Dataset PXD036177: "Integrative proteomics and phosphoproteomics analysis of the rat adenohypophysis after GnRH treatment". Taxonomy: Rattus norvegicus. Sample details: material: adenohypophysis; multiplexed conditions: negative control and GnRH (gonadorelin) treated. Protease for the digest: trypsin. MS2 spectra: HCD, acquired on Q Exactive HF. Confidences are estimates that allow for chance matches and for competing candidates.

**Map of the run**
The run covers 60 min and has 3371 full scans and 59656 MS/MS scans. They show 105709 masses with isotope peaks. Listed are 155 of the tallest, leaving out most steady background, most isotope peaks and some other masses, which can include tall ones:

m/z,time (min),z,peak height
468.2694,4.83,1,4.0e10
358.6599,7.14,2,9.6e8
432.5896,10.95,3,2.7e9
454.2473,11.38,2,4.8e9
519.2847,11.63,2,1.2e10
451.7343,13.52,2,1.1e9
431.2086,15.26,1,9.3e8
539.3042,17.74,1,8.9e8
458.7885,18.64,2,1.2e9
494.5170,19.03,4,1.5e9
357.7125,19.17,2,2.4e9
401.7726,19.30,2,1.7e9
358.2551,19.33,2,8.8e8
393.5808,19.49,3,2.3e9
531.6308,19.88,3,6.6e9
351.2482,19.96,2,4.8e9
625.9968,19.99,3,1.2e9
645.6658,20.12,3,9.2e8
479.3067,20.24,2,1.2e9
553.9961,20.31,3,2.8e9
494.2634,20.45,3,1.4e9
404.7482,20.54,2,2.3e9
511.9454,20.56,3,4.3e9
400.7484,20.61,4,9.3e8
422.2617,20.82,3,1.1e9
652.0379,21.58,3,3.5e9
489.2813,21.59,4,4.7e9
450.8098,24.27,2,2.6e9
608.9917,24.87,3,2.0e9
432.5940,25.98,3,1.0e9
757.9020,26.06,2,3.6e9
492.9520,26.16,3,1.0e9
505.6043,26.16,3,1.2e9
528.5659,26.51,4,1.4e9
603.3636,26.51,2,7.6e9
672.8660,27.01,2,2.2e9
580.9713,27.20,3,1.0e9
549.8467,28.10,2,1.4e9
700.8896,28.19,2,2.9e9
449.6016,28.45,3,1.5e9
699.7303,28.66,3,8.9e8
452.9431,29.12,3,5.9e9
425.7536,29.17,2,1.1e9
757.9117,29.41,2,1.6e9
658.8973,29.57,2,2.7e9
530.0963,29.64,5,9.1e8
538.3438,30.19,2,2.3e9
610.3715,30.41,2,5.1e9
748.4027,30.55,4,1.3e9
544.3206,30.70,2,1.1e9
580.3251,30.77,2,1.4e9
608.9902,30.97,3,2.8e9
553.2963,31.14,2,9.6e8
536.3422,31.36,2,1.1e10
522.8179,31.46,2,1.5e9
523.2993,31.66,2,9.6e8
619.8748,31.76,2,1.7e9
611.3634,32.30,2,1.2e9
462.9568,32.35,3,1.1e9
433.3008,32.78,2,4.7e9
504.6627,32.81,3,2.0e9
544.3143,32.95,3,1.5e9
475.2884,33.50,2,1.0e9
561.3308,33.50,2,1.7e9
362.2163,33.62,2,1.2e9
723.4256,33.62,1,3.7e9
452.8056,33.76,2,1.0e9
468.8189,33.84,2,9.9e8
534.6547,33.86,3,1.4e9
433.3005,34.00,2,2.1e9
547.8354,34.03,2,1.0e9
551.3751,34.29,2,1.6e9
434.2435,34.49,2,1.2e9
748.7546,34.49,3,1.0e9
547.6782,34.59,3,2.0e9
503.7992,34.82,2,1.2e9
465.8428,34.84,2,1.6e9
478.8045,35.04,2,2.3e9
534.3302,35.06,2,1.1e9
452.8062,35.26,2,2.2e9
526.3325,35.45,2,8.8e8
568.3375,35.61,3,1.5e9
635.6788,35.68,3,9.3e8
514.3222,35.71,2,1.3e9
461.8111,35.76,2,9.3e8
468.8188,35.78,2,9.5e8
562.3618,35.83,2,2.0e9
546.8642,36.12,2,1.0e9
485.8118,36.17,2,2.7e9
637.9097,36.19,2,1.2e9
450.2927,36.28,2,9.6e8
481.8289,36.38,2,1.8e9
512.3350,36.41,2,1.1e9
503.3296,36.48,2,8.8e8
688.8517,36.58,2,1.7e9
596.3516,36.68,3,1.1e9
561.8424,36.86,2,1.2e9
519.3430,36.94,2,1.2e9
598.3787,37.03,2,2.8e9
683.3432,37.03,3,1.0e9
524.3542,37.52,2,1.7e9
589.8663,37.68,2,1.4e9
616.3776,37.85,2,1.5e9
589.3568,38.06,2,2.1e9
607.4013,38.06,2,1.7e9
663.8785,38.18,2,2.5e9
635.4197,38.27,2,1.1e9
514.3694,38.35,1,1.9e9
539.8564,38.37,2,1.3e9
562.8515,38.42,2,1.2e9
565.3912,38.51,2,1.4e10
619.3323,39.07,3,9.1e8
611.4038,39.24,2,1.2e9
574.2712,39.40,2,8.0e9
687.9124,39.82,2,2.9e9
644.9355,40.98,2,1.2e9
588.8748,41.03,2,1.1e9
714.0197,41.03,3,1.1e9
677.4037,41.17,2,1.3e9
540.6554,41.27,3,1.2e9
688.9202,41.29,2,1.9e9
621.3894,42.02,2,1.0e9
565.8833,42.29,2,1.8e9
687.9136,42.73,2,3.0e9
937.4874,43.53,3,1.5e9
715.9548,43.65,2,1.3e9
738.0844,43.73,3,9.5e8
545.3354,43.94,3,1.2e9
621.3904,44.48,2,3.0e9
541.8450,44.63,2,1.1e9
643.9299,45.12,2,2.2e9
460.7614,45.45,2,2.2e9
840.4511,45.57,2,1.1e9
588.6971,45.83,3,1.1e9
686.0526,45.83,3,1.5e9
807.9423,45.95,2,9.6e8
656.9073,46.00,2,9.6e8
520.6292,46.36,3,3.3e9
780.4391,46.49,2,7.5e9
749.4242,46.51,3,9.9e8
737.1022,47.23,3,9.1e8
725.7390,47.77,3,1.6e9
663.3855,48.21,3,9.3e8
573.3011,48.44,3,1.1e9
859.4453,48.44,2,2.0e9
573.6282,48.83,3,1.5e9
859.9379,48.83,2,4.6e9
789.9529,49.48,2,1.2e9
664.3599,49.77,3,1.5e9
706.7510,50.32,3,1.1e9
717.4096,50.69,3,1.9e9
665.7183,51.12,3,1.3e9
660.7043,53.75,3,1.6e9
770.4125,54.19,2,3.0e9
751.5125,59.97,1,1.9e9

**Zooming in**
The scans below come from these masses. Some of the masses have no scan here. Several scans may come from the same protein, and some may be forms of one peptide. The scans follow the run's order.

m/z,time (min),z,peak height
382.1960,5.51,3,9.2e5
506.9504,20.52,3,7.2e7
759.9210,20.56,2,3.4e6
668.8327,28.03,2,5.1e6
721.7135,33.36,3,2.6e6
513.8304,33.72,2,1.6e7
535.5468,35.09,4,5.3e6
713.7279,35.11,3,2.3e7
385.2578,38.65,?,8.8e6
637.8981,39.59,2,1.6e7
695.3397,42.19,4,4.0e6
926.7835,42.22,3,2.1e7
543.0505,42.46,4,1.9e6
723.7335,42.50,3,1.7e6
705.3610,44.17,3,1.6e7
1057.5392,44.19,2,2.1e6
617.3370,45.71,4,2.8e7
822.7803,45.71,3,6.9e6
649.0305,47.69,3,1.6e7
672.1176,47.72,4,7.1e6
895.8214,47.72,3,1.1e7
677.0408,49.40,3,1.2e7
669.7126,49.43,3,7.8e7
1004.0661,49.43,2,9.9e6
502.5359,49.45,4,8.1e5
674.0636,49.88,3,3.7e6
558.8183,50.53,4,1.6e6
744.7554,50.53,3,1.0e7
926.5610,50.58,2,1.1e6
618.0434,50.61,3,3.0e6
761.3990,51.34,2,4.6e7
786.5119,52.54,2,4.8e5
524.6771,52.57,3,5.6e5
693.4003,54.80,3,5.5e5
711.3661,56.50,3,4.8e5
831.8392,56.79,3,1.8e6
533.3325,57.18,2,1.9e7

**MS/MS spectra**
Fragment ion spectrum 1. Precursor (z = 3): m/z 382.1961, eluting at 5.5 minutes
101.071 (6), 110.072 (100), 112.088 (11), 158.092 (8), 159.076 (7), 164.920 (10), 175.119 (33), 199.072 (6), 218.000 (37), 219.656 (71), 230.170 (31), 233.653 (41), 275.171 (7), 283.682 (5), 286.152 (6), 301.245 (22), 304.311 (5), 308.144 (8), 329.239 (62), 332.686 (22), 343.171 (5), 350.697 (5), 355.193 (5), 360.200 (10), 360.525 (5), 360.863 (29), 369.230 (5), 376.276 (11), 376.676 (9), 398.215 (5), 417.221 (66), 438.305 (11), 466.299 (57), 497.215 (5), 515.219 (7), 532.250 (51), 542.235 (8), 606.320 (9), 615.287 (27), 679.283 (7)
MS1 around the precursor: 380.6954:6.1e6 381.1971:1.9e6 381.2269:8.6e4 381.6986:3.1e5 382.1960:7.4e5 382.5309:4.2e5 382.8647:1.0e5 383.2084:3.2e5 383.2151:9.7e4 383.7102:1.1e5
Best match: (+229.16)-VHM(+15.99)DGGQR, firm, 99%
Fragment annotation: [(110.07, "imm. H"), (417.22, "y4"), (329.24, "b1"), (466.30, "b2"), (532.25, "y5"), (233.65, "b2^2"), (175.12, "y1"), (230.17, "intact tag"), (360.86, "p-CH4SO^3"), (615.29, "y6-CH4SO"), (301.25, "a1"), (438.31, "a2"), (112.09, "imm. R-NH3"), (360.20, "y3"), (158.09, "y1-NH3"), (679.28, "y6"), (515.22, "y5-NH3"), (286.15, "y2-NH3"), (101.07, "imm. Q"), (343.17, "y3-NH3")]

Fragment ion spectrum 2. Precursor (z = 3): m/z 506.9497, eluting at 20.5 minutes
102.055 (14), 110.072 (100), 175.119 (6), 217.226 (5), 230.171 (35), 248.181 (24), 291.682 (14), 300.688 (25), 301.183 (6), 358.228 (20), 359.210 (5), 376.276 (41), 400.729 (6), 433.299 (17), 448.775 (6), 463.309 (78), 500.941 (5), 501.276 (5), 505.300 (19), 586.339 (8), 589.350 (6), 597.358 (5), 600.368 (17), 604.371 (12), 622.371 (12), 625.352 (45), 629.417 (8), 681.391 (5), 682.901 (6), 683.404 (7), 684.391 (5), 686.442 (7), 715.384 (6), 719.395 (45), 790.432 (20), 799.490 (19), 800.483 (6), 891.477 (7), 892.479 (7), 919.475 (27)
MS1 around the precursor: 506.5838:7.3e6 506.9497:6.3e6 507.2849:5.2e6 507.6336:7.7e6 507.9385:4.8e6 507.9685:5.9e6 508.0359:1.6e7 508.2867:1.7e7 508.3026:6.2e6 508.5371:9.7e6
Best match: (+229.16)-QFVDAEHSK(+229.16), firm, 99%
Fragment annotation: [(110.07, "imm. H"), (463.31, "y2"), (719.40, "b4"), (376.28, "y1"), (230.17, "intact tag"), (919.48, "b6"), (300.69, "y3^2"), (358.23, "b1"), (790.43, "b5"), (505.30, "b2"), (600.37, "y3"), (102.06, "imm. E"), (291.68, "y3-H2O^2"), (604.37, "b3"), (892.48, "a6 iso1"), (891.48, "a6"), (400.73, "y5^2"), (501.28, "p-NH3^3")]

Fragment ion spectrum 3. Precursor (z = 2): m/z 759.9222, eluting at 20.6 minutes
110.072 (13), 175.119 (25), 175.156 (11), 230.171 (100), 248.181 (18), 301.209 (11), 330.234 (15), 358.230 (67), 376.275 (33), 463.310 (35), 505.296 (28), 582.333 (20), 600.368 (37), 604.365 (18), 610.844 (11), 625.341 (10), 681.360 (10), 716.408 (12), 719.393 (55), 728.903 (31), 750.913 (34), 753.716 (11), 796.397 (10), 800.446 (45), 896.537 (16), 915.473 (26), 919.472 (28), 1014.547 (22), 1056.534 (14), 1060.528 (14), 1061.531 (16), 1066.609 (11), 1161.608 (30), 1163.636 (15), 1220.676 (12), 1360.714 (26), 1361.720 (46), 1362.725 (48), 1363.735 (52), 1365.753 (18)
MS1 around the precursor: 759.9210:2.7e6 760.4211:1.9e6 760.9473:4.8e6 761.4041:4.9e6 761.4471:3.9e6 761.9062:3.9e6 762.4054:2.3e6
Same neutral mass as scan 2, at another charge and at about the same time. Shared peaks include scan 2's b1, b2, b3, b4, b6, y1, y2 and y3.
Best match: (+229.16)-QFVDAEHSK(+229.16), firm, 99%
Fragment annotation: [(230.17, "intact tag"), (358.23, "b1"), (719.39, "b4"), (800.45, "y5"), (600.37, "y3"), (463.31, "y2"), (750.91, "p-H2O^2"), (376.28, "y1"), (1161.61, "y8"), (505.30, "b2"), (919.47, "b6"), (915.47, "y6"), (1014.55, "y7"), (604.37, "b3"), (330.23, "a1"), (1056.53, "b7"), (110.07, "imm. H")]

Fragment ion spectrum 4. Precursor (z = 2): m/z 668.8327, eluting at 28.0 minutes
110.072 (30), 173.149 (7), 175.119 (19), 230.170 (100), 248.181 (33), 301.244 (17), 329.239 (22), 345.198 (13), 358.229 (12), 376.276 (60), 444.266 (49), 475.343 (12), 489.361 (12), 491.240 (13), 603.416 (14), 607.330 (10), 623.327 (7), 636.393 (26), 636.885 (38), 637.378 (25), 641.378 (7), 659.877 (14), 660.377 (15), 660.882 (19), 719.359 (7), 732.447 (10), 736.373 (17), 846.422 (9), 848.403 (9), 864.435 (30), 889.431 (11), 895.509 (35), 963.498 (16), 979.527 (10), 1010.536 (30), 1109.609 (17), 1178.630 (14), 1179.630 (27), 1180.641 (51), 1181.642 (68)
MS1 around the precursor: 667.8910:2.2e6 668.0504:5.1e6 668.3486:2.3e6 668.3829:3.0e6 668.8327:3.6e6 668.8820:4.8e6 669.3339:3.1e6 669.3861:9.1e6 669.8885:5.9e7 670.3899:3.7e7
Best match: (+229.16)-DIC(+57.02)VEGVC(+57.02)R, good, 90%
Fragment annotation: [(230.17, "intact tag"), (175.12, "y1"), (491.24, "y4"), (345.20, "b1"), (846.42, "b5"), (719.36, "y6")]

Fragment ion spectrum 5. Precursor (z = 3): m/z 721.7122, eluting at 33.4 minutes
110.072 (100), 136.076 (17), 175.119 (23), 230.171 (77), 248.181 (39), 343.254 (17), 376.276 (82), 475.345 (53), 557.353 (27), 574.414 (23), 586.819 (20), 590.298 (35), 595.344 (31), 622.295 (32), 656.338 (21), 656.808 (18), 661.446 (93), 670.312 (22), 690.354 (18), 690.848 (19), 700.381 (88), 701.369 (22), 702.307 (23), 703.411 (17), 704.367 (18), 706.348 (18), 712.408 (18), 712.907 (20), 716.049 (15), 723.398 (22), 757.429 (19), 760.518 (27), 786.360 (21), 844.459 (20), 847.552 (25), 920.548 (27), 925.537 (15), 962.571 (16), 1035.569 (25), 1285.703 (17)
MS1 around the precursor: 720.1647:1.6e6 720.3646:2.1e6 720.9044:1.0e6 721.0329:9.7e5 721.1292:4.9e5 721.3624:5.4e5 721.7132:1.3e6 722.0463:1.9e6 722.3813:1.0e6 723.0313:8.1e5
Best match: (+229.16)-VLDAESM(+15.99)HDC(+57.02)VSVVK(+229.16), firm, 98%
Fragment annotation: [(110.07, "imm. H"), (661.45, "y4"), (700.38, "p-CH4SO^3"), (376.28, "y1"), (230.17, "intact tag"), (475.35, "y2"), (622.30, "b9^2"), (920.55, "y6"), (557.35, "b3"), (760.52, "y5"), (1035.57, "y7"), (702.31, "b10^2"), (574.41, "y3"), (786.36, "b12-H2O^2"), (586.82, "y8^2"), (844.46, "b6"), (757.43, "b5")]

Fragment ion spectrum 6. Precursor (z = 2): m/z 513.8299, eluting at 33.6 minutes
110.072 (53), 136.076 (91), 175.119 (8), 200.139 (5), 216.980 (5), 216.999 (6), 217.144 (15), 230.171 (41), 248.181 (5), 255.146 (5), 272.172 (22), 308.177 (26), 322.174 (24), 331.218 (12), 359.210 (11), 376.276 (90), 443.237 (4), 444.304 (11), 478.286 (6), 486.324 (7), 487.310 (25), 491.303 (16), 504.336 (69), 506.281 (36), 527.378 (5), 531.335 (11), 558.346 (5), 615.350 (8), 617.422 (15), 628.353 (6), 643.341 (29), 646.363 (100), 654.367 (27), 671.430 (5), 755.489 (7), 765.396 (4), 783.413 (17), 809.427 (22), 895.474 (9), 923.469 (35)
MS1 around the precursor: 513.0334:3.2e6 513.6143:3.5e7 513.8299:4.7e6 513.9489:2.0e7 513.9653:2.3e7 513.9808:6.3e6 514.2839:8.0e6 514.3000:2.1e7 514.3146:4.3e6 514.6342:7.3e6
Best match: (+229.16)-ILAVEPR, good, 90%
Fragment annotation: [(230.17, "intact tag"), (272.17, "y2"), (175.12, "y1"), (755.49, "b5"), (527.38, "b3"), (255.15, "y2-NH3")]

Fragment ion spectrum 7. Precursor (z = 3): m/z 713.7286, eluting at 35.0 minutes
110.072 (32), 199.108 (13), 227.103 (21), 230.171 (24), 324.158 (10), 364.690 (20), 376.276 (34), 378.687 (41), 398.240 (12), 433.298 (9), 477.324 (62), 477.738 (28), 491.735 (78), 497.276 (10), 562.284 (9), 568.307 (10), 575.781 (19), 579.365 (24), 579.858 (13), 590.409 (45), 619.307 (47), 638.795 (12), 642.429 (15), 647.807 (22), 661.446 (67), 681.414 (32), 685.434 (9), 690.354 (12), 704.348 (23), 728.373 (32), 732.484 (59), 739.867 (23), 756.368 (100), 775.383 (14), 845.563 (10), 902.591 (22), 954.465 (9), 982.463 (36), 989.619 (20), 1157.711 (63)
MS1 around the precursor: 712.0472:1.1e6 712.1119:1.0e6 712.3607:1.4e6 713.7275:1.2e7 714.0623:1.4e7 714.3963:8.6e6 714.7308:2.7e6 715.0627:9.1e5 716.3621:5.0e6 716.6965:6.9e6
Best match: (+229.16)-SNMGHPEPASGLAALTK(+229.16), firm, 99%
Fragment annotation: [(756.37, "b5"), (491.74, "b7^2"), (661.45, "y4"), (1157.71, "y10"), (477.32, "y2"), (732.48, "y5"), (619.31, "b4"), (590.41, "y3"), (378.69, "b5^2"), (982.46, "b7"), (376.28, "y1"), (110.07, "imm. H"), (728.37, "a5"), (230.17, "intact tag"), (739.87, "b13^2"), (704.35, "b12^2"), (902.59, "y7"), (647.81, "b11^2"), (227.10, "PE internal"), (989.62, "y8"), (575.78, "b9^2"), (775.38, "b14^2"), (199.11, "PE-CO internal"), (638.80, "b11-H2O^2"), (324.16, "PEP internal"), (845.56, "y6"), (497.28, "PASGLA internal"), (562.28, "b3"), (954.47, "a7")]

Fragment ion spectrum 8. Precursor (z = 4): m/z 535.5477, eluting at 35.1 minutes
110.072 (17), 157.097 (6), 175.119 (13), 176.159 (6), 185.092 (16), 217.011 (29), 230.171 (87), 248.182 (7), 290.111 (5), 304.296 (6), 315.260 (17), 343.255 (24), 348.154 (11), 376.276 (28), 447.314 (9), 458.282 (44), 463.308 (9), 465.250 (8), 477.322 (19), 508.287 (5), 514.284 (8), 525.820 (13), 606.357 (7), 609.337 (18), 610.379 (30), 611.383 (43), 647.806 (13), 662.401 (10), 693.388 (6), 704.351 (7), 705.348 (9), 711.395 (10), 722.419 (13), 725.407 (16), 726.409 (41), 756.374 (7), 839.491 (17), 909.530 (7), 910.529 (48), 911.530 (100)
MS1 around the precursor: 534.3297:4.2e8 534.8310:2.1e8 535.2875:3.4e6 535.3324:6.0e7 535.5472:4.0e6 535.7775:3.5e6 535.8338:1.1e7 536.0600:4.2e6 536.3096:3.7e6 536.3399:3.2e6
Same neutral mass as scan 7, in a different charge state and at about the same time. Shared peaks include that scan's b5, b11^2, b12^2, y1 and y2.
Best match: (+229.16)-SNMGHPEPASGLAALTK(+229.16), good, 90%
Fragment annotation: [(230.17, "intact tag"), (376.28, "y1"), (477.32, "y2"), (110.07, "imm. H"), (647.81, "b11^2"), (756.37, "b5"), (704.35, "b12^2")]

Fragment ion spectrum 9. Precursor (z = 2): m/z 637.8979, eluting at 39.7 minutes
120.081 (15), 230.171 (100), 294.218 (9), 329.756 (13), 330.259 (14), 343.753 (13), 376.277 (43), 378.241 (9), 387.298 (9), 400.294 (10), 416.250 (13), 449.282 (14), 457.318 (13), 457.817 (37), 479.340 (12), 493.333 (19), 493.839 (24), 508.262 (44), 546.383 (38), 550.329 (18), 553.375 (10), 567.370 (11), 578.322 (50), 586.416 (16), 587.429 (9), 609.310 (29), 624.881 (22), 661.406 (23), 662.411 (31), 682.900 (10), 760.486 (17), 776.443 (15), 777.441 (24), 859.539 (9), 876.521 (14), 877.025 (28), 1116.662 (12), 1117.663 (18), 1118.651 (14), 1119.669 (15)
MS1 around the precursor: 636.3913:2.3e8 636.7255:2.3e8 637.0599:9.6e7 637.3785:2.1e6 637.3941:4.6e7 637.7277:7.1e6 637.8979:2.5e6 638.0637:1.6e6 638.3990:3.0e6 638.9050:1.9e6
Best match: (+229.16)-WVSSPLK(+229.16), good, 90%
Fragment annotation: [(230.17, "intact tag"), (376.28, "y1"), (760.49, "y5"), (586.42, "y3"), (416.25, "b1"), (859.54, "y6")]

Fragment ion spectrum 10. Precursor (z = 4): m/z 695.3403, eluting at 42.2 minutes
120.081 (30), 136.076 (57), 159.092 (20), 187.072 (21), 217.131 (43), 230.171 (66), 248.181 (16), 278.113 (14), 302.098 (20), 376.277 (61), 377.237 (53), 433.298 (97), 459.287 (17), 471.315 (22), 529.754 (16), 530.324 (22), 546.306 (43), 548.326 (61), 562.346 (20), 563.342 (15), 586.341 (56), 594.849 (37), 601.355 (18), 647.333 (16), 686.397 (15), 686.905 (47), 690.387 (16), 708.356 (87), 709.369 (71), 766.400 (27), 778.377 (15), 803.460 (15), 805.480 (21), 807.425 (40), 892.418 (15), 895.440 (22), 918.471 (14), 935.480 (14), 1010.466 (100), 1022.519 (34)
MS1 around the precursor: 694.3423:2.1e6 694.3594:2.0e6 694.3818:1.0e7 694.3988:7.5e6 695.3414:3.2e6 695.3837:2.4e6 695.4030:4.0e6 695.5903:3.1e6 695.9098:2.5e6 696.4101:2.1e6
Best match: (+229.16)-TGGTYGEDLGADYNLSQVC(+57.02)DGK(+229.16), firm, 99%
Fragment annotation: [(1010.47, "b8"), (433.30, "y2"), (708.36, "y4"), (709.37, "b5"), (230.17, "intact tag"), (376.28, "y1"), (548.33, "y3"), (136.08, "imm. Y"), (546.31, "b4"), (807.43, "y5"), (1022.52, "y7"), (766.40, "b6"), (895.44, "b7"), (187.07, "GE internal"), (302.10, "GED internal"), (935.48, "y6"), (278.11, "YN internal")]

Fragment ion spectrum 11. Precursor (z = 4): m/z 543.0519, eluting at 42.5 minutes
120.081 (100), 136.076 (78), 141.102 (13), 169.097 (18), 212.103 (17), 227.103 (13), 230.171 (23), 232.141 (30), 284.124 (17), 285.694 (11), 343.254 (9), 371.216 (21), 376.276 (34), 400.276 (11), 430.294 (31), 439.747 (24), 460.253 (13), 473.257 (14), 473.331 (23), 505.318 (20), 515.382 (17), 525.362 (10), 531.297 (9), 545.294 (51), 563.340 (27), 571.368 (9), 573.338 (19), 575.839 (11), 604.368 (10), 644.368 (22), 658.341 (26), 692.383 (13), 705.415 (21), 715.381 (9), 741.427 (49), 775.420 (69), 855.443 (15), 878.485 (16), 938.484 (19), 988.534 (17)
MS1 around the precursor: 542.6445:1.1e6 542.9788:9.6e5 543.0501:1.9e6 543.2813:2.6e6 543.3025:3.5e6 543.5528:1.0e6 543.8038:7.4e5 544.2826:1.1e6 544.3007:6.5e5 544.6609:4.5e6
Best match: (+229.16)-LHFHNPNPEIPALLDGR, firm, 99%
Fragment annotation: [(120.08, "imm. F"), (545.29, "b7^2"), (741.43, "y7"), (232.14, "y2"), (658.34, "b9^2"), (439.75, "b5^2"), (230.17, "intact tag"), (644.37, "y6"), (371.22, "y7^2"), (573.34, "y5"), (878.49, "b5"), (460.25, "y4"), (343.25, "b1")]

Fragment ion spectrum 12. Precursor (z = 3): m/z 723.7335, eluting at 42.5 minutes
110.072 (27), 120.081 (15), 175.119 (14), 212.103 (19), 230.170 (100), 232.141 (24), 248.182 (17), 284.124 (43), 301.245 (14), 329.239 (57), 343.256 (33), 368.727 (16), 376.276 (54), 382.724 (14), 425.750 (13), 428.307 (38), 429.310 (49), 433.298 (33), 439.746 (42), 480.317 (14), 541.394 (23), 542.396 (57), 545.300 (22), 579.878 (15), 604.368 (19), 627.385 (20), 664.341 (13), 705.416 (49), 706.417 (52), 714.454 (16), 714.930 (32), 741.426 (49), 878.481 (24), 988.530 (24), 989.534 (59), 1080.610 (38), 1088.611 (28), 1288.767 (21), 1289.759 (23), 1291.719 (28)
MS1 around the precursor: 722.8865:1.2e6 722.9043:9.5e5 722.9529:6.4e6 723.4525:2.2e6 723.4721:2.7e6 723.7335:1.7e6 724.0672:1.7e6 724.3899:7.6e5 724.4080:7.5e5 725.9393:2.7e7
Same neutral mass as scan 11, in a different charge state and at about the same time. Shared peaks include scan 11's b1, b5, b5^2, b7^2, y2 and y7.
Best match: (+229.16)-LHFHNPNPEIPALLDGR, firm, 99%
Fragment annotation: [(230.17, "intact tag"), (989.53, "b16-NH3^2"), (741.43, "y7"), (439.75, "b5^2"), (1080.61, "y10"), (343.26, "b1"), (1291.72, "y12"), (110.07, "imm. H"), (232.14, "y2"), (878.48, "b5"), (545.30, "b7^2"), (627.39, "b3"), (120.08, "imm. F"), (480.32, "b2"), (175.12, "y1"), (382.72, "b4^2")]

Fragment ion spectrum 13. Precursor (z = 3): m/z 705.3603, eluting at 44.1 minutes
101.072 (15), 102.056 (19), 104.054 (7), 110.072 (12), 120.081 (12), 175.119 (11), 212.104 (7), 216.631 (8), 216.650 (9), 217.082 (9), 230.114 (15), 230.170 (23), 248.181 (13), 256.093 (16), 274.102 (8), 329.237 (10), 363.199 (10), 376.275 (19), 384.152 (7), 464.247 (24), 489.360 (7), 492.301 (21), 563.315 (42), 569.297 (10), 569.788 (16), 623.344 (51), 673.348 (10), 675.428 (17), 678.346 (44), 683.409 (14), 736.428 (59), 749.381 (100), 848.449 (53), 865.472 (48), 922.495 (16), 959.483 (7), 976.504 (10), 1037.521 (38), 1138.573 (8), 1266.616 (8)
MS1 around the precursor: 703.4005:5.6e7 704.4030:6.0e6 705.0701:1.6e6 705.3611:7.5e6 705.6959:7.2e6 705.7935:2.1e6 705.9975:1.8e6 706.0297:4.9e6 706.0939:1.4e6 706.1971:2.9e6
Best match: (+229.16)-VYMLEGDTQVADVTTSR, firm, 99%
Fragment annotation: [(749.38, "y7"), (736.43, "b4"), (848.45, "y8"), (623.34, "b3"), (865.47, "b5"), (678.35, "y6"), (563.32, "y5"), (1037.52, "b7"), (464.25, "y4"), (230.17, "intact tag"), (492.30, "b2"), (102.06, "imm. E"), (922.50, "b6"), (256.09, "GDT-H2O internal"), (230.11, "TQ internal"), (101.07, "imm. Q"), (175.12, "y1"), (329.24, "b1"), (976.50, "y9"), (363.20, "y3"), (217.08, "DT internal"), (1138.57, "b8"), (274.10, "GDT internal"), (1266.62, "b9"), (212.10, "TQ-H2O internal"), (959.48, "y9-NH3"), (104.05, "imm. M")]

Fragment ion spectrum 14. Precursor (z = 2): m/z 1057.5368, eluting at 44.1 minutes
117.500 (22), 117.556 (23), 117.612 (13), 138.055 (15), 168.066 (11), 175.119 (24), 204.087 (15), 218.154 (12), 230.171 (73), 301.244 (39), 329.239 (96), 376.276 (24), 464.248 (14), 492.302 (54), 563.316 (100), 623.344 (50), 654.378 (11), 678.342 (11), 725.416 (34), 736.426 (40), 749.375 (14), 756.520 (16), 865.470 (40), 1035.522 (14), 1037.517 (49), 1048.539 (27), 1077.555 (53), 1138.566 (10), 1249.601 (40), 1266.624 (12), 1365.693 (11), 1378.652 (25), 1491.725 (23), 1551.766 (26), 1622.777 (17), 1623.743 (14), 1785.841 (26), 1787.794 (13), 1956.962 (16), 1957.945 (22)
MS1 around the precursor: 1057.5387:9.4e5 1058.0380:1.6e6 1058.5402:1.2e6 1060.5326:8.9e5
Same neutral mass as scan 13, in a different charge state and at about the same time. Recurring here: that scan's b7, b8, b9, y1, y4, y5, y6 and y7.
Best match: (+229.16)-VYMLEGDTQVADVTTSR, firm, 99%
Fragment annotation: [(563.32, "y5"), (329.24, "b1"), (230.17, "intact tag"), (492.30, "b2"), (1077.56, "y10"), (623.34, "b3"), (1037.52, "b7"), (865.47, "b5"), (736.43, "b4"), (1249.60, "y12"), (301.24, "a1"), (1048.54, "p-H2O^2"), (1785.84, "y16"), (1551.77, "b12"), (1378.65, "y13"), (175.12, "y1"), (1491.73, "y14"), (1622.78, "y15"), (464.25, "y4"), (749.38, "y7"), (1266.62, "b9"), (678.34, "y6"), (1365.69, "b10"), (1138.57, "b8")]

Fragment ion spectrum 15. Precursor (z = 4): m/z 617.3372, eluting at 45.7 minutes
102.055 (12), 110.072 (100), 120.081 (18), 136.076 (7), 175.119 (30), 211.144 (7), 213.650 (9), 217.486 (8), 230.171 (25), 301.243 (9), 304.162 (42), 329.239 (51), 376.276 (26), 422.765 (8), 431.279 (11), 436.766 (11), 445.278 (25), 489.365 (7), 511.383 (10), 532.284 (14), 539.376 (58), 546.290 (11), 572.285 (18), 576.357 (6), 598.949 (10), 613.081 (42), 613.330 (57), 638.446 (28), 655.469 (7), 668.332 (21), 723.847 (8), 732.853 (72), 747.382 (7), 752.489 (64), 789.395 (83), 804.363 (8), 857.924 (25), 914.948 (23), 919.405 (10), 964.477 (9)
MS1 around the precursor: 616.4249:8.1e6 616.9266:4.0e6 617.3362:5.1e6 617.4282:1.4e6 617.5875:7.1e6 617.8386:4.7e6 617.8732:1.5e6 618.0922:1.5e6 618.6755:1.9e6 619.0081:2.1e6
Best match: (+229.16)-VPIVNHLEFLRDEELEER, firm, 99%
Fragment annotation: [(110.07, "imm. H"), (789.40, "y12^2"), (732.85, "y11^2"), (752.49, "b5"), (539.38, "b3"), (613.33, "p-NH3^4 iso1"), (329.24, "b1"), (304.16, "y2"), (613.08, "p-NH3^4"), (175.12, "y1"), (638.45, "b4"), (230.17, "intact tag"), (445.28, "b6^2"), (857.92, "y13^2"), (914.95, "y14^2"), (668.33, "y10^2"), (572.29, "y13^3"), (120.08, "imm. F"), (102.06, "imm. E"), (546.29, "y4"), (436.77, "b6-NH3^2"), (919.41, "y7"), (511.38, "a3"), (301.24, "a1"), (964.48, "y15^2"), (723.85, "y11-H2O^2"), (211.14, "PI internal")]

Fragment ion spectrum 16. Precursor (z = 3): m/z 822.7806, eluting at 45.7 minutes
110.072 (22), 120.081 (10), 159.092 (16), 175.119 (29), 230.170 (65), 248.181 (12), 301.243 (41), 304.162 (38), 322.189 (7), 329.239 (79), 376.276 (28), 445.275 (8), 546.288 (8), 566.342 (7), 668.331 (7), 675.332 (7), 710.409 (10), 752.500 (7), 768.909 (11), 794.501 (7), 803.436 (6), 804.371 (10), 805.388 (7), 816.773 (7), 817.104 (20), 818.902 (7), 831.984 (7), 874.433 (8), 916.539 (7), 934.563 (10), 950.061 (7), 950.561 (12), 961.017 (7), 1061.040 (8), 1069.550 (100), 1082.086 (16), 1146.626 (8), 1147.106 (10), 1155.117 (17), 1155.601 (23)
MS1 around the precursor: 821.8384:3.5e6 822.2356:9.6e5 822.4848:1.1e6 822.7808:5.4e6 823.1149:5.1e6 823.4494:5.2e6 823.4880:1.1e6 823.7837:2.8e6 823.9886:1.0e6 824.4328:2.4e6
Same neutral mass as scan 15, in a different charge state and at about the same time. Recurring here: that scan's b1, b6^2, y1, y2, y4 and y10^2.
Best match: (+229.16)-VPIVNHLEFLRDEELEER, firm, 99%
Fragment annotation: [(1069.55, "y17^2"), (329.24, "b1"), (230.17, "intact tag"), (301.24, "a1"), (304.16, "y2"), (175.12, "y1"), (110.07, "imm. H"), (817.10, "p-NH3^3"), (1082.09, "b16^2"), (804.37, "y6"), (120.08, "imm. F"), (546.29, "y4"), (445.28, "b6^2"), (1061.04, "y17-NH3^2"), (816.77, "p-H2O^3"), (961.02, "b14^2"), (668.33, "y10^2"), (675.33, "y5"), (566.34, "b8^2"), (831.98, "b12^2")]

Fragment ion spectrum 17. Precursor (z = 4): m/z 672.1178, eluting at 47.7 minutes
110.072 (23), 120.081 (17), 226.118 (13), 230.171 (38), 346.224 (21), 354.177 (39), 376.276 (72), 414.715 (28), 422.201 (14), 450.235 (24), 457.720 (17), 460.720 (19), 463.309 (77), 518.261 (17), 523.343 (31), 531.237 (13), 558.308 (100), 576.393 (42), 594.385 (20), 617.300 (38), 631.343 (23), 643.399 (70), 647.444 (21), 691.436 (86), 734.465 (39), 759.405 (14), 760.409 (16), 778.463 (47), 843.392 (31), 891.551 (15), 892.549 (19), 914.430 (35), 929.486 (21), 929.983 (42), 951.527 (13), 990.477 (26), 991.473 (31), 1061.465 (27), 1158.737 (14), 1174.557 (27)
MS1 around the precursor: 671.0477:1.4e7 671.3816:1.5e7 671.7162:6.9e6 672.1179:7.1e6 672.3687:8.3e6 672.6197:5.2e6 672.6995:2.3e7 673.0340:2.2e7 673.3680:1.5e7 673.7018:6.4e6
Best match: (+229.16)-EEEPEAM(+15.99)LPGAQPTLISAISK(+229.16), firm, 99%
Fragment annotation: [(463.31, "y2"), (376.28, "y1"), (576.39, "y3"), (354.18, "PGAQ internal"), (734.47, "y5"), (230.17, "intact tag"), (617.30, "b3"), (914.43, "b6"), (843.39, "b5"), (1061.47, "b7"), (1174.56, "b8"), (1158.74, "y9"), (226.12, "PGA internal")]

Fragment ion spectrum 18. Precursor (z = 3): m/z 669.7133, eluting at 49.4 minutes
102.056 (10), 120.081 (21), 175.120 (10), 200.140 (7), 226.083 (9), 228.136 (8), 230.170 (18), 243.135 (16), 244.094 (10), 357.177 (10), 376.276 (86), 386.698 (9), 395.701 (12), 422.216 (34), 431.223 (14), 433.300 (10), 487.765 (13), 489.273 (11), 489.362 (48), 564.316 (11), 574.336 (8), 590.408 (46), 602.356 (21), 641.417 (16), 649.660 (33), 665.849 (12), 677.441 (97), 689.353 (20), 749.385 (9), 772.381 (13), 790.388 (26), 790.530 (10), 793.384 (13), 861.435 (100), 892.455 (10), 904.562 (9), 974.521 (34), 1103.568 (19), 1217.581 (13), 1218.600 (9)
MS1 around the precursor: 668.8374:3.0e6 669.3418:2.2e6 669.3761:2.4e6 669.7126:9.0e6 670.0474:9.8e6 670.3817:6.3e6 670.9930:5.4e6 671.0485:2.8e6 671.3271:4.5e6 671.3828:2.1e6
Best match: (+229.16)-AC(+57.02)IDTALENLSTLK(+229.16), firm, 99%
Fragment annotation: [(861.44, "b6"), (677.44, "y4"), (376.28, "y1"), (489.36, "y2"), (590.41, "y3"), (974.52, "b7"), (790.39, "b5"), (689.35, "b4"), (1103.57, "b8"), (230.17, "intact tag"), (243.14, "LE internal"), (772.38, "b5-H2O"), (244.09, "EN internal"), (102.06, "imm. E"), (790.53, "y5"), (357.18, "LEN internal"), (226.08, "EN-H2O internal"), (904.56, "y6"), (228.14, "NL internal"), (200.14, "NL-CO internal")]

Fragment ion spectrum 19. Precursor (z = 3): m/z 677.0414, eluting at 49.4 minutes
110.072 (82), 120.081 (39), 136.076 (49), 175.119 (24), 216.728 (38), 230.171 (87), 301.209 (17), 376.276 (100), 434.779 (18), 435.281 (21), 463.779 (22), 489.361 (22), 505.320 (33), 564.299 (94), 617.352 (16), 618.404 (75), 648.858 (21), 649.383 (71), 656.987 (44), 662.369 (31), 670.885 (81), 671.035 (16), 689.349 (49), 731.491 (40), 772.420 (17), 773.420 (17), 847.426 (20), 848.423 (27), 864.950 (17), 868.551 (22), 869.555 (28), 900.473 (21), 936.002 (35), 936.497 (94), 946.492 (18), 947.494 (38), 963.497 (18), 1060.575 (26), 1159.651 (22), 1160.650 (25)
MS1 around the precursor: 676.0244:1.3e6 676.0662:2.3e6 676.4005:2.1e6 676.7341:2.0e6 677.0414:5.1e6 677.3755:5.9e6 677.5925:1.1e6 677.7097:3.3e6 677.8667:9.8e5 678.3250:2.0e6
Best match: unidentified

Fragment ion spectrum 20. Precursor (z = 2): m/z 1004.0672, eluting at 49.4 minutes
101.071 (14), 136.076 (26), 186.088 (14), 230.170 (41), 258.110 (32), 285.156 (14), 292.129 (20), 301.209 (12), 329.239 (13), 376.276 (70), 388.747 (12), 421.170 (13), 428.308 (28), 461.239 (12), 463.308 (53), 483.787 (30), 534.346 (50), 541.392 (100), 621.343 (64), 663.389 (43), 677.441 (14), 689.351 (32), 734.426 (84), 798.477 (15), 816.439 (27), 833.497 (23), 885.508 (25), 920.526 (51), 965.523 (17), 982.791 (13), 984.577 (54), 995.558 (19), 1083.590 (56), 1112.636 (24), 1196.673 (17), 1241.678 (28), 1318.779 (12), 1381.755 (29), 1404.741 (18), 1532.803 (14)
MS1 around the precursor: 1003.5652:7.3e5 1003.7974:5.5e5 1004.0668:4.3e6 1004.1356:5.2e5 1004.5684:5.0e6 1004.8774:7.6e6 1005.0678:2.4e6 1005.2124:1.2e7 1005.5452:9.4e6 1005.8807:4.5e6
Same neutral mass as scan 18, in a different charge state and at about the same time. Shared peaks include scan 18's b4, y1 and y4.
Best match: (+229.16)-AC(+57.02)IDTALENLSTLK(+229.16), good, 90%
Fragment annotation: [(376.28, "y1"), (230.17, "intact tag"), (689.35, "b4"), (995.56, "p-NH3^2"), (677.44, "y4"), (461.24, "b2"), (301.21, "b1"), (1318.78, "y10")]
Probably mixed in: (+229.16)-VVLPC(+57.02)SVQEYQVGQLYSVAEASK(+229.16) (3+, m/z 1004.88): b2 428.31, y2 463.31, y3 534.35, b3 541.39, y4 663.39, y5 734.43, b5 798.48, y6 833.50, b6 885.51, y7 920.53, b7 984.58, y8 1083.59, b8 1112.64, y9 1196.67, b9 1241.68, y11 1381.76, b10 1404.74, b11 1532.80

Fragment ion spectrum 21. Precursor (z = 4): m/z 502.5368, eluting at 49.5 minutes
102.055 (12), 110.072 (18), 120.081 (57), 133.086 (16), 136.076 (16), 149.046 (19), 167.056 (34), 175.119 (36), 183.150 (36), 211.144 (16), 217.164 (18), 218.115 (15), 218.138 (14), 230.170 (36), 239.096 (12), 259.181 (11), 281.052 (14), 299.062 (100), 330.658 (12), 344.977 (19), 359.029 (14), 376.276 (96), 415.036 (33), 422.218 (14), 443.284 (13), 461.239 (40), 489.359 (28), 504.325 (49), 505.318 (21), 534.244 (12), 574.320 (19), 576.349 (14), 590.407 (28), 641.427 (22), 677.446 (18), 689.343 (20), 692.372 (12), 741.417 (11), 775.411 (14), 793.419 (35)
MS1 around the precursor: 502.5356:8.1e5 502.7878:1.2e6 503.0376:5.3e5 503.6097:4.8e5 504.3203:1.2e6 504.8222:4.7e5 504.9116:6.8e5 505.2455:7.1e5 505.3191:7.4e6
Same neutral mass as scan 18, in a different charge state and at about the same time. Shared peaks include scan 18's b4, y1, y2, y3 and y4.
Best match: (+229.16)-AC(+57.02)IDTALENLSTLK(+229.16), firm, 99%
Fragment annotation: [(376.28, "y1"), (461.24, "b2"), (230.17, "intact tag"), (590.41, "y3"), (489.36, "y2"), (689.34, "b4"), (574.32, "b3"), (677.45, "y4"), (102.06, "imm. E")]

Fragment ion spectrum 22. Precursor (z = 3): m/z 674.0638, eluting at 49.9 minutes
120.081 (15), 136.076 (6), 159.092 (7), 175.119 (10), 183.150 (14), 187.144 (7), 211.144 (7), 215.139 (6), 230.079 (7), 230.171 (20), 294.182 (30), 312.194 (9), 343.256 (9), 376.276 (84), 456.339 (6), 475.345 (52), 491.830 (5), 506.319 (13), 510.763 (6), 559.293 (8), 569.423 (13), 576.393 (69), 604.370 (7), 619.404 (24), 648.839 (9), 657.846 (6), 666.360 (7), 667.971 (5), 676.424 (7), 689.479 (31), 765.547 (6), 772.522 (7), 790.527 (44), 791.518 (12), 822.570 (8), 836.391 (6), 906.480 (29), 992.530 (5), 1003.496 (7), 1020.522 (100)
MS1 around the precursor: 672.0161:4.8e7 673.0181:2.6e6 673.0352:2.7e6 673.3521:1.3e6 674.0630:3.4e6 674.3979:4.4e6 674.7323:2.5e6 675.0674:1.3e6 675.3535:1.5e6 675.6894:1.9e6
Best match: (+229.16)-IYIGDDNPLTLTVK(+229.16), firm, 99%
Fragment annotation: [(1020.52, "b7"), (376.28, "y1"), (576.39, "y3"), (475.35, "y2"), (790.53, "y5"), (689.48, "y4"), (294.18, "PLT-H2O internal"), (906.48, "b6"), (619.40, "b3"), (230.17, "intact tag"), (183.15, "PL-CO internal"), (506.32, "b2"), (343.26, "b1"), (312.19, "PLT internal"), (1003.50, "b7-NH3"), (676.42, "b4"), (211.14, "PL internal"), (772.52, "y5-H2O"), (187.14, "LT-CO internal"), (230.08, "DN internal"), (215.14, "LT internal"), (136.08, "imm. Y"), (491.83, "y7-H2O^2"), (992.53, "a7")]

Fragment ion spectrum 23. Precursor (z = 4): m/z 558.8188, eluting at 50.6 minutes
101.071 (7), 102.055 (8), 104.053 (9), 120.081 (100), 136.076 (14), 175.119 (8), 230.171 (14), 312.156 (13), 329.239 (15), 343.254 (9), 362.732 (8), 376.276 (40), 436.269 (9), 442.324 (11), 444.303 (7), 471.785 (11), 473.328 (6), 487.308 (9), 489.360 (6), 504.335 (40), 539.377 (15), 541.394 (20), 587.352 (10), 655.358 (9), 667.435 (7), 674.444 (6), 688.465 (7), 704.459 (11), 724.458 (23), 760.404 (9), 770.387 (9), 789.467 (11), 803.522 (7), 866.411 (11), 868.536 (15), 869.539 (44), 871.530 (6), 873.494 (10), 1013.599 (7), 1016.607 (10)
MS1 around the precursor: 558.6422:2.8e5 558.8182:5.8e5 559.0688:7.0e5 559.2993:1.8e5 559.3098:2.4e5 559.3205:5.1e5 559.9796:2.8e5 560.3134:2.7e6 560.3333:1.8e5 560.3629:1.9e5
Best match: (+229.16)-VPLQGFAALEGMN(+0.98)GIQK(+229.16), firm, 98%
Fragment annotation: [(120.08, "imm. F"), (504.34, "y2"), (376.28, "y1"), (724.46, "b5"), (539.38, "b3"), (329.24, "b1"), (230.17, "intact tag"), (789.47, "y5"), (104.05, "imm. M"), (487.31, "y2-NH3"), (102.06, "imm. E"), (101.07, "imm. Q"), (667.44, "b4"), (1013.60, "b8"), (871.53, "b6"), (674.44, "y4")]

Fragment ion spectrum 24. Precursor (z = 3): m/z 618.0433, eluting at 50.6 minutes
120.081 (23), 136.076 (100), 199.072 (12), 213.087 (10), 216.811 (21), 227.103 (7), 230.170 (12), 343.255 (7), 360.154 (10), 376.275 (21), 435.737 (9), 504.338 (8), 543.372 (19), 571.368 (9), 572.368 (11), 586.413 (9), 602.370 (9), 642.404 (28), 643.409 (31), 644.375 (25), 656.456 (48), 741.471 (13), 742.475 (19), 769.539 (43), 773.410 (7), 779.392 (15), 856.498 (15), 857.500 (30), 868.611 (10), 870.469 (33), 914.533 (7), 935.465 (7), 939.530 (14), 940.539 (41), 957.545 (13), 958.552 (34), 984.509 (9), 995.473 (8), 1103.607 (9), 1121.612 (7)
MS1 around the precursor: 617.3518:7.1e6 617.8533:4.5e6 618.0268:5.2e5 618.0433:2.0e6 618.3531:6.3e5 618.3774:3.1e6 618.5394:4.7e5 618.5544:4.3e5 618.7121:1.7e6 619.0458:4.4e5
Best match: (+229.16)-LSILLVNPEGPTLTR, firm, 99%
Fragment annotation: [(656.46, "b4"), (769.54, "b5"), (870.47, "y8"), (644.38, "y6"), (543.37, "b3"), (230.17, "intact tag"), (868.61, "b6"), (984.51, "y9"), (435.74, "y8^2"), (343.26, "b1"), (773.41, "y7")]

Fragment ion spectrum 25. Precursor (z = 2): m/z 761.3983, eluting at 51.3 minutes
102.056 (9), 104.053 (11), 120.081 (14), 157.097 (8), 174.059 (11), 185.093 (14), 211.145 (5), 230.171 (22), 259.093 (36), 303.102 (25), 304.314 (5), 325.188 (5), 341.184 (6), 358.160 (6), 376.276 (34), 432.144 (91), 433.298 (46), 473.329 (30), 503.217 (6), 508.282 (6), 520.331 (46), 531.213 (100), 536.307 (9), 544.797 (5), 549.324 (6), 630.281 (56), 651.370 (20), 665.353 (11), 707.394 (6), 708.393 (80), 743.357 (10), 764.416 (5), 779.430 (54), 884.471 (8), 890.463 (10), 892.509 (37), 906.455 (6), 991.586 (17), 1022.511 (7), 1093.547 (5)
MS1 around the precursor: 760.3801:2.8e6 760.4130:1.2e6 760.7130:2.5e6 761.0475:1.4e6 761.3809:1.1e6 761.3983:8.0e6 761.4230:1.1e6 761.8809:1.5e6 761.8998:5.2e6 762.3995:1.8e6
Best match: (+42.01)-MEEVVIAGMSGK(+229.16), firm, 99%
Fragment annotation: [(531.21, "b4"), (432.14, "b3"), (708.39, "y5"), (630.28, "b5"), (779.43, "y6"), (433.30, "y2"), (520.33, "y3"), (892.51, "y7"), (259.09, "EE internal"), (376.28, "y1"), (303.10, "b2"), (230.17, "intact tag"), (651.37, "y4"), (991.59, "y8"), (174.06, "b1"), (104.05, "imm. M"), (102.06, "imm. E"), (503.22, "a4"), (358.16, "EEV internal")]

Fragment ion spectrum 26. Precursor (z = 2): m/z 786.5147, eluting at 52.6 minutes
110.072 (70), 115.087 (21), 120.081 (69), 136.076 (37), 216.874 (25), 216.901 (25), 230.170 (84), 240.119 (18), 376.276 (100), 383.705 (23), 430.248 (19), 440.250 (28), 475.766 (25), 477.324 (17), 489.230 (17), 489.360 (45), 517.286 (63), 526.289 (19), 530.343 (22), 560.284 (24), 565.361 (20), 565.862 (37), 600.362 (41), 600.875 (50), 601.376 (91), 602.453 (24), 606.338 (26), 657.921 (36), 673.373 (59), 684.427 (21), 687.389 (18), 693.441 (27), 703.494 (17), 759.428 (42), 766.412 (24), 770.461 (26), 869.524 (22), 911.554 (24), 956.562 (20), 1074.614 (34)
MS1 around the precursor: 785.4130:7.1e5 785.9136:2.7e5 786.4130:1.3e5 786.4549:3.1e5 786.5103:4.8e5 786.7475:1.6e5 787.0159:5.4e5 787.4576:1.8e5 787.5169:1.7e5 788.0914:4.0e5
Best match: (+229.16)-AEAVVAVLLTK(+229.16), firm, 99%
Fragment annotation: [(376.28, "y1"), (230.17, "intact tag"), (600.36, "b4"), (770.46, "b6"), (869.52, "b7"), (430.25, "b2"), (477.32, "y2"), (703.49, "y4")]

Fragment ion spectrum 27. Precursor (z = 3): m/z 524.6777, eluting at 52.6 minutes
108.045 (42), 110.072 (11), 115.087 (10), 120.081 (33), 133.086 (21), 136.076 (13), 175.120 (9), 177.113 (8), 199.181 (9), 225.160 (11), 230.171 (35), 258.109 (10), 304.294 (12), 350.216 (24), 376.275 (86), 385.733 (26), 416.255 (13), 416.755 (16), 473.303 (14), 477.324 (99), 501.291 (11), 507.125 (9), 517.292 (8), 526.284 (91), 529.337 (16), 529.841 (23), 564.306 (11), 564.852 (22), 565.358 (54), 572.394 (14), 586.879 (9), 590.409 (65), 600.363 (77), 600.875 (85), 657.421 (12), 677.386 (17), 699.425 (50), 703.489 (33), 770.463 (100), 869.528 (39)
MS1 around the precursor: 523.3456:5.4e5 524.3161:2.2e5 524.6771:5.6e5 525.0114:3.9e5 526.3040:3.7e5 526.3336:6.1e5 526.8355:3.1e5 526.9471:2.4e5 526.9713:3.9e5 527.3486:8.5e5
The same neutral mass as scan 26, at another charge and at about the same time. The peaks in common include that scan's b4, b6, b7, y1, y2 and y4.
Best match: (+229.16)-AEAVVAVLLTK(+229.16), firm, 99%
Fragment annotation: [(770.46, "b6"), (477.32, "y2"), (376.28, "y1"), (600.36, "b4"), (590.41, "y3"), (699.43, "b5"), (869.53, "b7"), (230.17, "intact tag"), (703.49, "y4"), (572.39, "y3-H2O"), (501.29, "b3")]

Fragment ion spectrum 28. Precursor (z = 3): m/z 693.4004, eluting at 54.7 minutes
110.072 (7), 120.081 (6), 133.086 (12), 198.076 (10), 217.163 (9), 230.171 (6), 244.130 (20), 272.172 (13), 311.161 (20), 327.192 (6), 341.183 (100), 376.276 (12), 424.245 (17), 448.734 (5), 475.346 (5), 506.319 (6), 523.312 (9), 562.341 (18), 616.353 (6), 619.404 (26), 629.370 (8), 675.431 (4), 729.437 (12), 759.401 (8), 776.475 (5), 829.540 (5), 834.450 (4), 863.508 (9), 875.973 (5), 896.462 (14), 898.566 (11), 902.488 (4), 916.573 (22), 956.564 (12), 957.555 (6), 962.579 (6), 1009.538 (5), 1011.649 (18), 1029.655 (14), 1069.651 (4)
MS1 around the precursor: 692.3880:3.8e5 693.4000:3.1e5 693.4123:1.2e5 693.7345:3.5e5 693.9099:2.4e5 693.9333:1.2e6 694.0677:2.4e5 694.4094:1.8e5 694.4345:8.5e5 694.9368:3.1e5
Best match: (+229.16)-GLESIINIIHSSLAEPR, good, 90%
Fragment annotation: [(896.46, "y8"), (272.17, "y2"), (729.44, "b5"), (956.56, "b7"), (759.40, "y7"), (110.07, "imm. H"), (230.17, "intact tag"), (616.35, "b4"), (448.73, "y8^2"), (1009.54, "y9"), (1069.65, "b8")]

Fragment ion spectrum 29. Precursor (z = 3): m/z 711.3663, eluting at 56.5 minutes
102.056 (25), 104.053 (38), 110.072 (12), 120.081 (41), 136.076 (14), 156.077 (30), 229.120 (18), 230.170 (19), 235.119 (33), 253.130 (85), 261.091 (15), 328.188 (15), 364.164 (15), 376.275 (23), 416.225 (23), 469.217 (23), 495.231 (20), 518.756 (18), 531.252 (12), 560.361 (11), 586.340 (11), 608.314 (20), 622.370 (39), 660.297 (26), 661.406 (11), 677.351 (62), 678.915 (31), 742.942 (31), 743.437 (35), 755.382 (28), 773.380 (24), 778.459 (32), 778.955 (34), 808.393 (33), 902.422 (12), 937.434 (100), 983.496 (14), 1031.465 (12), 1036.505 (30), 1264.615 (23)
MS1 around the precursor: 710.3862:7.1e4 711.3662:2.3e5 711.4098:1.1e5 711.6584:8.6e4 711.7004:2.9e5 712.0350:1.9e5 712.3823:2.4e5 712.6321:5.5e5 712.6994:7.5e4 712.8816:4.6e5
Best match: (+229.16)-ISSC(+57.02)MEVLDLFLNQPH, firm, 99%
Fragment annotation: [(937.43, "b6"), (253.13, "y2"), (677.35, "b4"), (120.08, "imm. F"), (104.05, "imm. M"), (235.12, "y2-H2O"), (808.39, "b5"), (1036.51, "b7"), (156.08, "y1"), (755.38, "y6"), (102.06, "imm. E"), (1264.62, "b9"), (608.31, "y5"), (495.23, "y4"), (230.17, "intact tag"), (229.12, "EV internal"), (328.19, "VLD internal"), (364.16, "y3-NH3"), (261.09, "ME internal"), (983.50, "y8"), (110.07, "imm. H")]

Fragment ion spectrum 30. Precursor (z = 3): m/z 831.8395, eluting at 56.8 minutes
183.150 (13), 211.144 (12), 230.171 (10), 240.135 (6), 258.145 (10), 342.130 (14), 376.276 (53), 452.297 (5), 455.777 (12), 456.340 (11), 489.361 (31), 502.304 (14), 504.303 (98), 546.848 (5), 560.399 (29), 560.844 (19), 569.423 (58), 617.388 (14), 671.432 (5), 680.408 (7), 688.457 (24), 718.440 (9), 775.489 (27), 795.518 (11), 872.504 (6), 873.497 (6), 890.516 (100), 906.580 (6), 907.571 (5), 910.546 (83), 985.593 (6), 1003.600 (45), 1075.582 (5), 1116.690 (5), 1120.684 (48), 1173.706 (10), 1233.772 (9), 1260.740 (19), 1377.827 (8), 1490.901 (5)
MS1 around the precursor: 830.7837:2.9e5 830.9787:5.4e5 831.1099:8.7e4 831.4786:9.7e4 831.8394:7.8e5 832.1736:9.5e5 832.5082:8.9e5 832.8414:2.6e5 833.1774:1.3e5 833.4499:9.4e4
Best match: (+229.16)-LLLPEDPLISGLLN(+0.98)SQALK(+229.16), firm, 99%
Fragment annotation: [(890.52, "y6"), (910.55, "b6"), (569.42, "b3"), (376.28, "y1"), (1120.68, "b8"), (1003.60, "y7"), (489.36, "y2"), (560.40, "y3"), (775.49, "y5"), (688.46, "y4"), (1260.74, "y10"), (342.13, "PED internal"), (502.30, "y7^2"), (183.15, "LP-CO internal"), (211.14, "LP internal"), (456.34, "b2"), (795.52, "b5"), (1173.71, "y9"), (230.17, "intact tag"), (258.15, "ISG internal"), (1233.77, "b9"), (1377.83, "b11"), (872.50, "y6-H2O"), (873.50, "y6-NH3"), (985.59, "y7-H2O"), (240.14, "ISG-H2O internal"), (1490.90, "b12"), (1116.69, "y8"), (671.43, "y4-NH3")]

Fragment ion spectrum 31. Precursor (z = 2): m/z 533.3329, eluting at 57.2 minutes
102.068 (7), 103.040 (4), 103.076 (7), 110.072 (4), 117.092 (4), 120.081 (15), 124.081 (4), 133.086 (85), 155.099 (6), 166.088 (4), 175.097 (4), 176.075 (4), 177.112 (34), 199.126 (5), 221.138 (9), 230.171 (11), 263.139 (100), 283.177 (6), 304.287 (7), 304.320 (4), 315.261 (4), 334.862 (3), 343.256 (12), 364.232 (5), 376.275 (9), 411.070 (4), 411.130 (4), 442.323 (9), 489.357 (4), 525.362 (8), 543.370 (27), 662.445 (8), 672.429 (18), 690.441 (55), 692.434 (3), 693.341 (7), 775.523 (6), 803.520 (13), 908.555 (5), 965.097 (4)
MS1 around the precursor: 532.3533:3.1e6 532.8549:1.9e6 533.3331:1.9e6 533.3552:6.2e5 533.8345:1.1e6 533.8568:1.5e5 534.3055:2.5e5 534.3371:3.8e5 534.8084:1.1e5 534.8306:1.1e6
Best match: unknown

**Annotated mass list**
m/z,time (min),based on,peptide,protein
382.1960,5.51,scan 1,(+229.16)-VHM(+15.99)DGGQR,Papln
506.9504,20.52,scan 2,(+229.16)-QFVDAEHSK(+229.16),Fasn
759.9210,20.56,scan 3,(+229.16)-QFVDAEHSK(+229.16),Fasn
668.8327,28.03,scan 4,(+229.16)-DIC(+57.02)VEGVC(+57.02)R,Papln
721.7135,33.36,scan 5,(+229.16)-VLDAESM(+15.99)HDC(+57.02)VSVVK(+229.16),Huwe1
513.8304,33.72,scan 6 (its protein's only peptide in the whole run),(+229.16)-ILAVEPR,Trmt1 (rests on one peptide)
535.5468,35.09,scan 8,(+229.16)-SNMGHPEPASGLAALTK(+229.16),Fasn
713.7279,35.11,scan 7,(+229.16)-SNMGHPEPASGLAALTK(+229.16),Fasn
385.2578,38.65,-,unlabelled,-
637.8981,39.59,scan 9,(+229.16)-WVSSPLK(+229.16),Fasn
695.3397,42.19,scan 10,(+229.16)-TGGTYGEDLGADYNLSQVC(+57.02)DGK(+229.16),Fasn
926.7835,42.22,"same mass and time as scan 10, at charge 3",(+229.16)-TGGTYGEDLGADYNLSQVC(+57.02)DGK(+229.16),Fasn
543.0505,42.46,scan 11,(+229.16)-LHFHNPNPEIPALLDGR,Fasn
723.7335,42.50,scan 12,(+229.16)-LHFHNPNPEIPALLDGR,Fasn
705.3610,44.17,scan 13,(+229.16)-VYMLEGDTQVADVTTSR,Fasn
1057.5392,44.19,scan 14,(+229.16)-VYMLEGDTQVADVTTSR,Fasn
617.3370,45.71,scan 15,(+229.16)-VPIVNHLEFLRDEELEER,Huwe1
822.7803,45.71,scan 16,(+229.16)-VPIVNHLEFLRDEELEER,Huwe1
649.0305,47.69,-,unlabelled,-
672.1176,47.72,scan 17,(+229.16)-EEEPEAM(+15.99)LPGAQPTLISAISK(+229.16),Fasn
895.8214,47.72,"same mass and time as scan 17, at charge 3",(+229.16)-EEEPEAM(+15.99)LPGAQPTLISAISK(+229.16),Fasn
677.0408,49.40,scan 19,unlabelled,-
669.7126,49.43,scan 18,(+229.16)-AC(+57.02)IDTALENLSTLK(+229.16),Fasn
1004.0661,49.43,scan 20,(+229.16)-AC(+57.02)IDTALENLSTLK(+229.16),Fasn
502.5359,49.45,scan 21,(+229.16)-AC(+57.02)IDTALENLSTLK(+229.16),Fasn
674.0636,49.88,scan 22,(+229.16)-IYIGDDNPLTLTVK(+229.16),Itgav
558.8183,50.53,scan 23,(+229.16)-VPLQGFAALEGMN(+0.98)GIQK(+229.16),Huwe1
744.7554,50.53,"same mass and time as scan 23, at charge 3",(+229.16)-VPLQGFAALEGMN(+0.98)GIQK(+229.16),Huwe1
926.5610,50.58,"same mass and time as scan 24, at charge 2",(+229.16)-LSILLVNPEGPTLTR,Fasn
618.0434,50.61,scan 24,(+229.16)-LSILLVNPEGPTLTR,Fasn
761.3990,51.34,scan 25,(+42.01)-MEEVVIAGMSGK(+229.16),Fasn
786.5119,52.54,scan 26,(+229.16)-AEAVVAVLLTK(+229.16),Fasn
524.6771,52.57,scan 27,(+229.16)-AEAVVAVLLTK(+229.16),Fasn
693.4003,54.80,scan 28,(+229.16)-GLESIINIIHSSLAEPR,Fasn
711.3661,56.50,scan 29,(+229.16)-ISSC(+57.02)MEVLDLFLNQPH,Fasn
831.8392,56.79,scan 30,(+229.16)-LLLPEDPLISGLLN(+0.98)SQALK(+229.16),Fasn
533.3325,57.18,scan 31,unlabelled,-

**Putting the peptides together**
- Scans 1 and 4: 2 peptides of Papilin, proteoglycan-like sulfated glycoprotein (Papln, D3ZD40). These scans cover residues 202-210 and 872-879 of its 1328 residues.
- Scans 2, 3, 7, 8, 9, 10, 11, 12, 13, 14, 17, 18, 20, 21, 24, 25, 26, 27, 28, 29 and 30: 14 peptides of Fatty acid synthase (Fasn, P12785). These scans cover residues 1-12, 225-235, 327-343, 357-373, 1067-1083, 1202-1234, 1539-1545, 1852-1872, 2082-2097, 2213-2227, 2368-2376, 2444-2465 and 2483-2499 of its 2505 residues.
- Scans 5, 15, 16 and 23: 3 peptides of E3 ubiquitin-protein ligase HUWE1 (Huwe1, P51593). These scans cover residues 2734-2766 and 4386-4402 of its 4454 residues.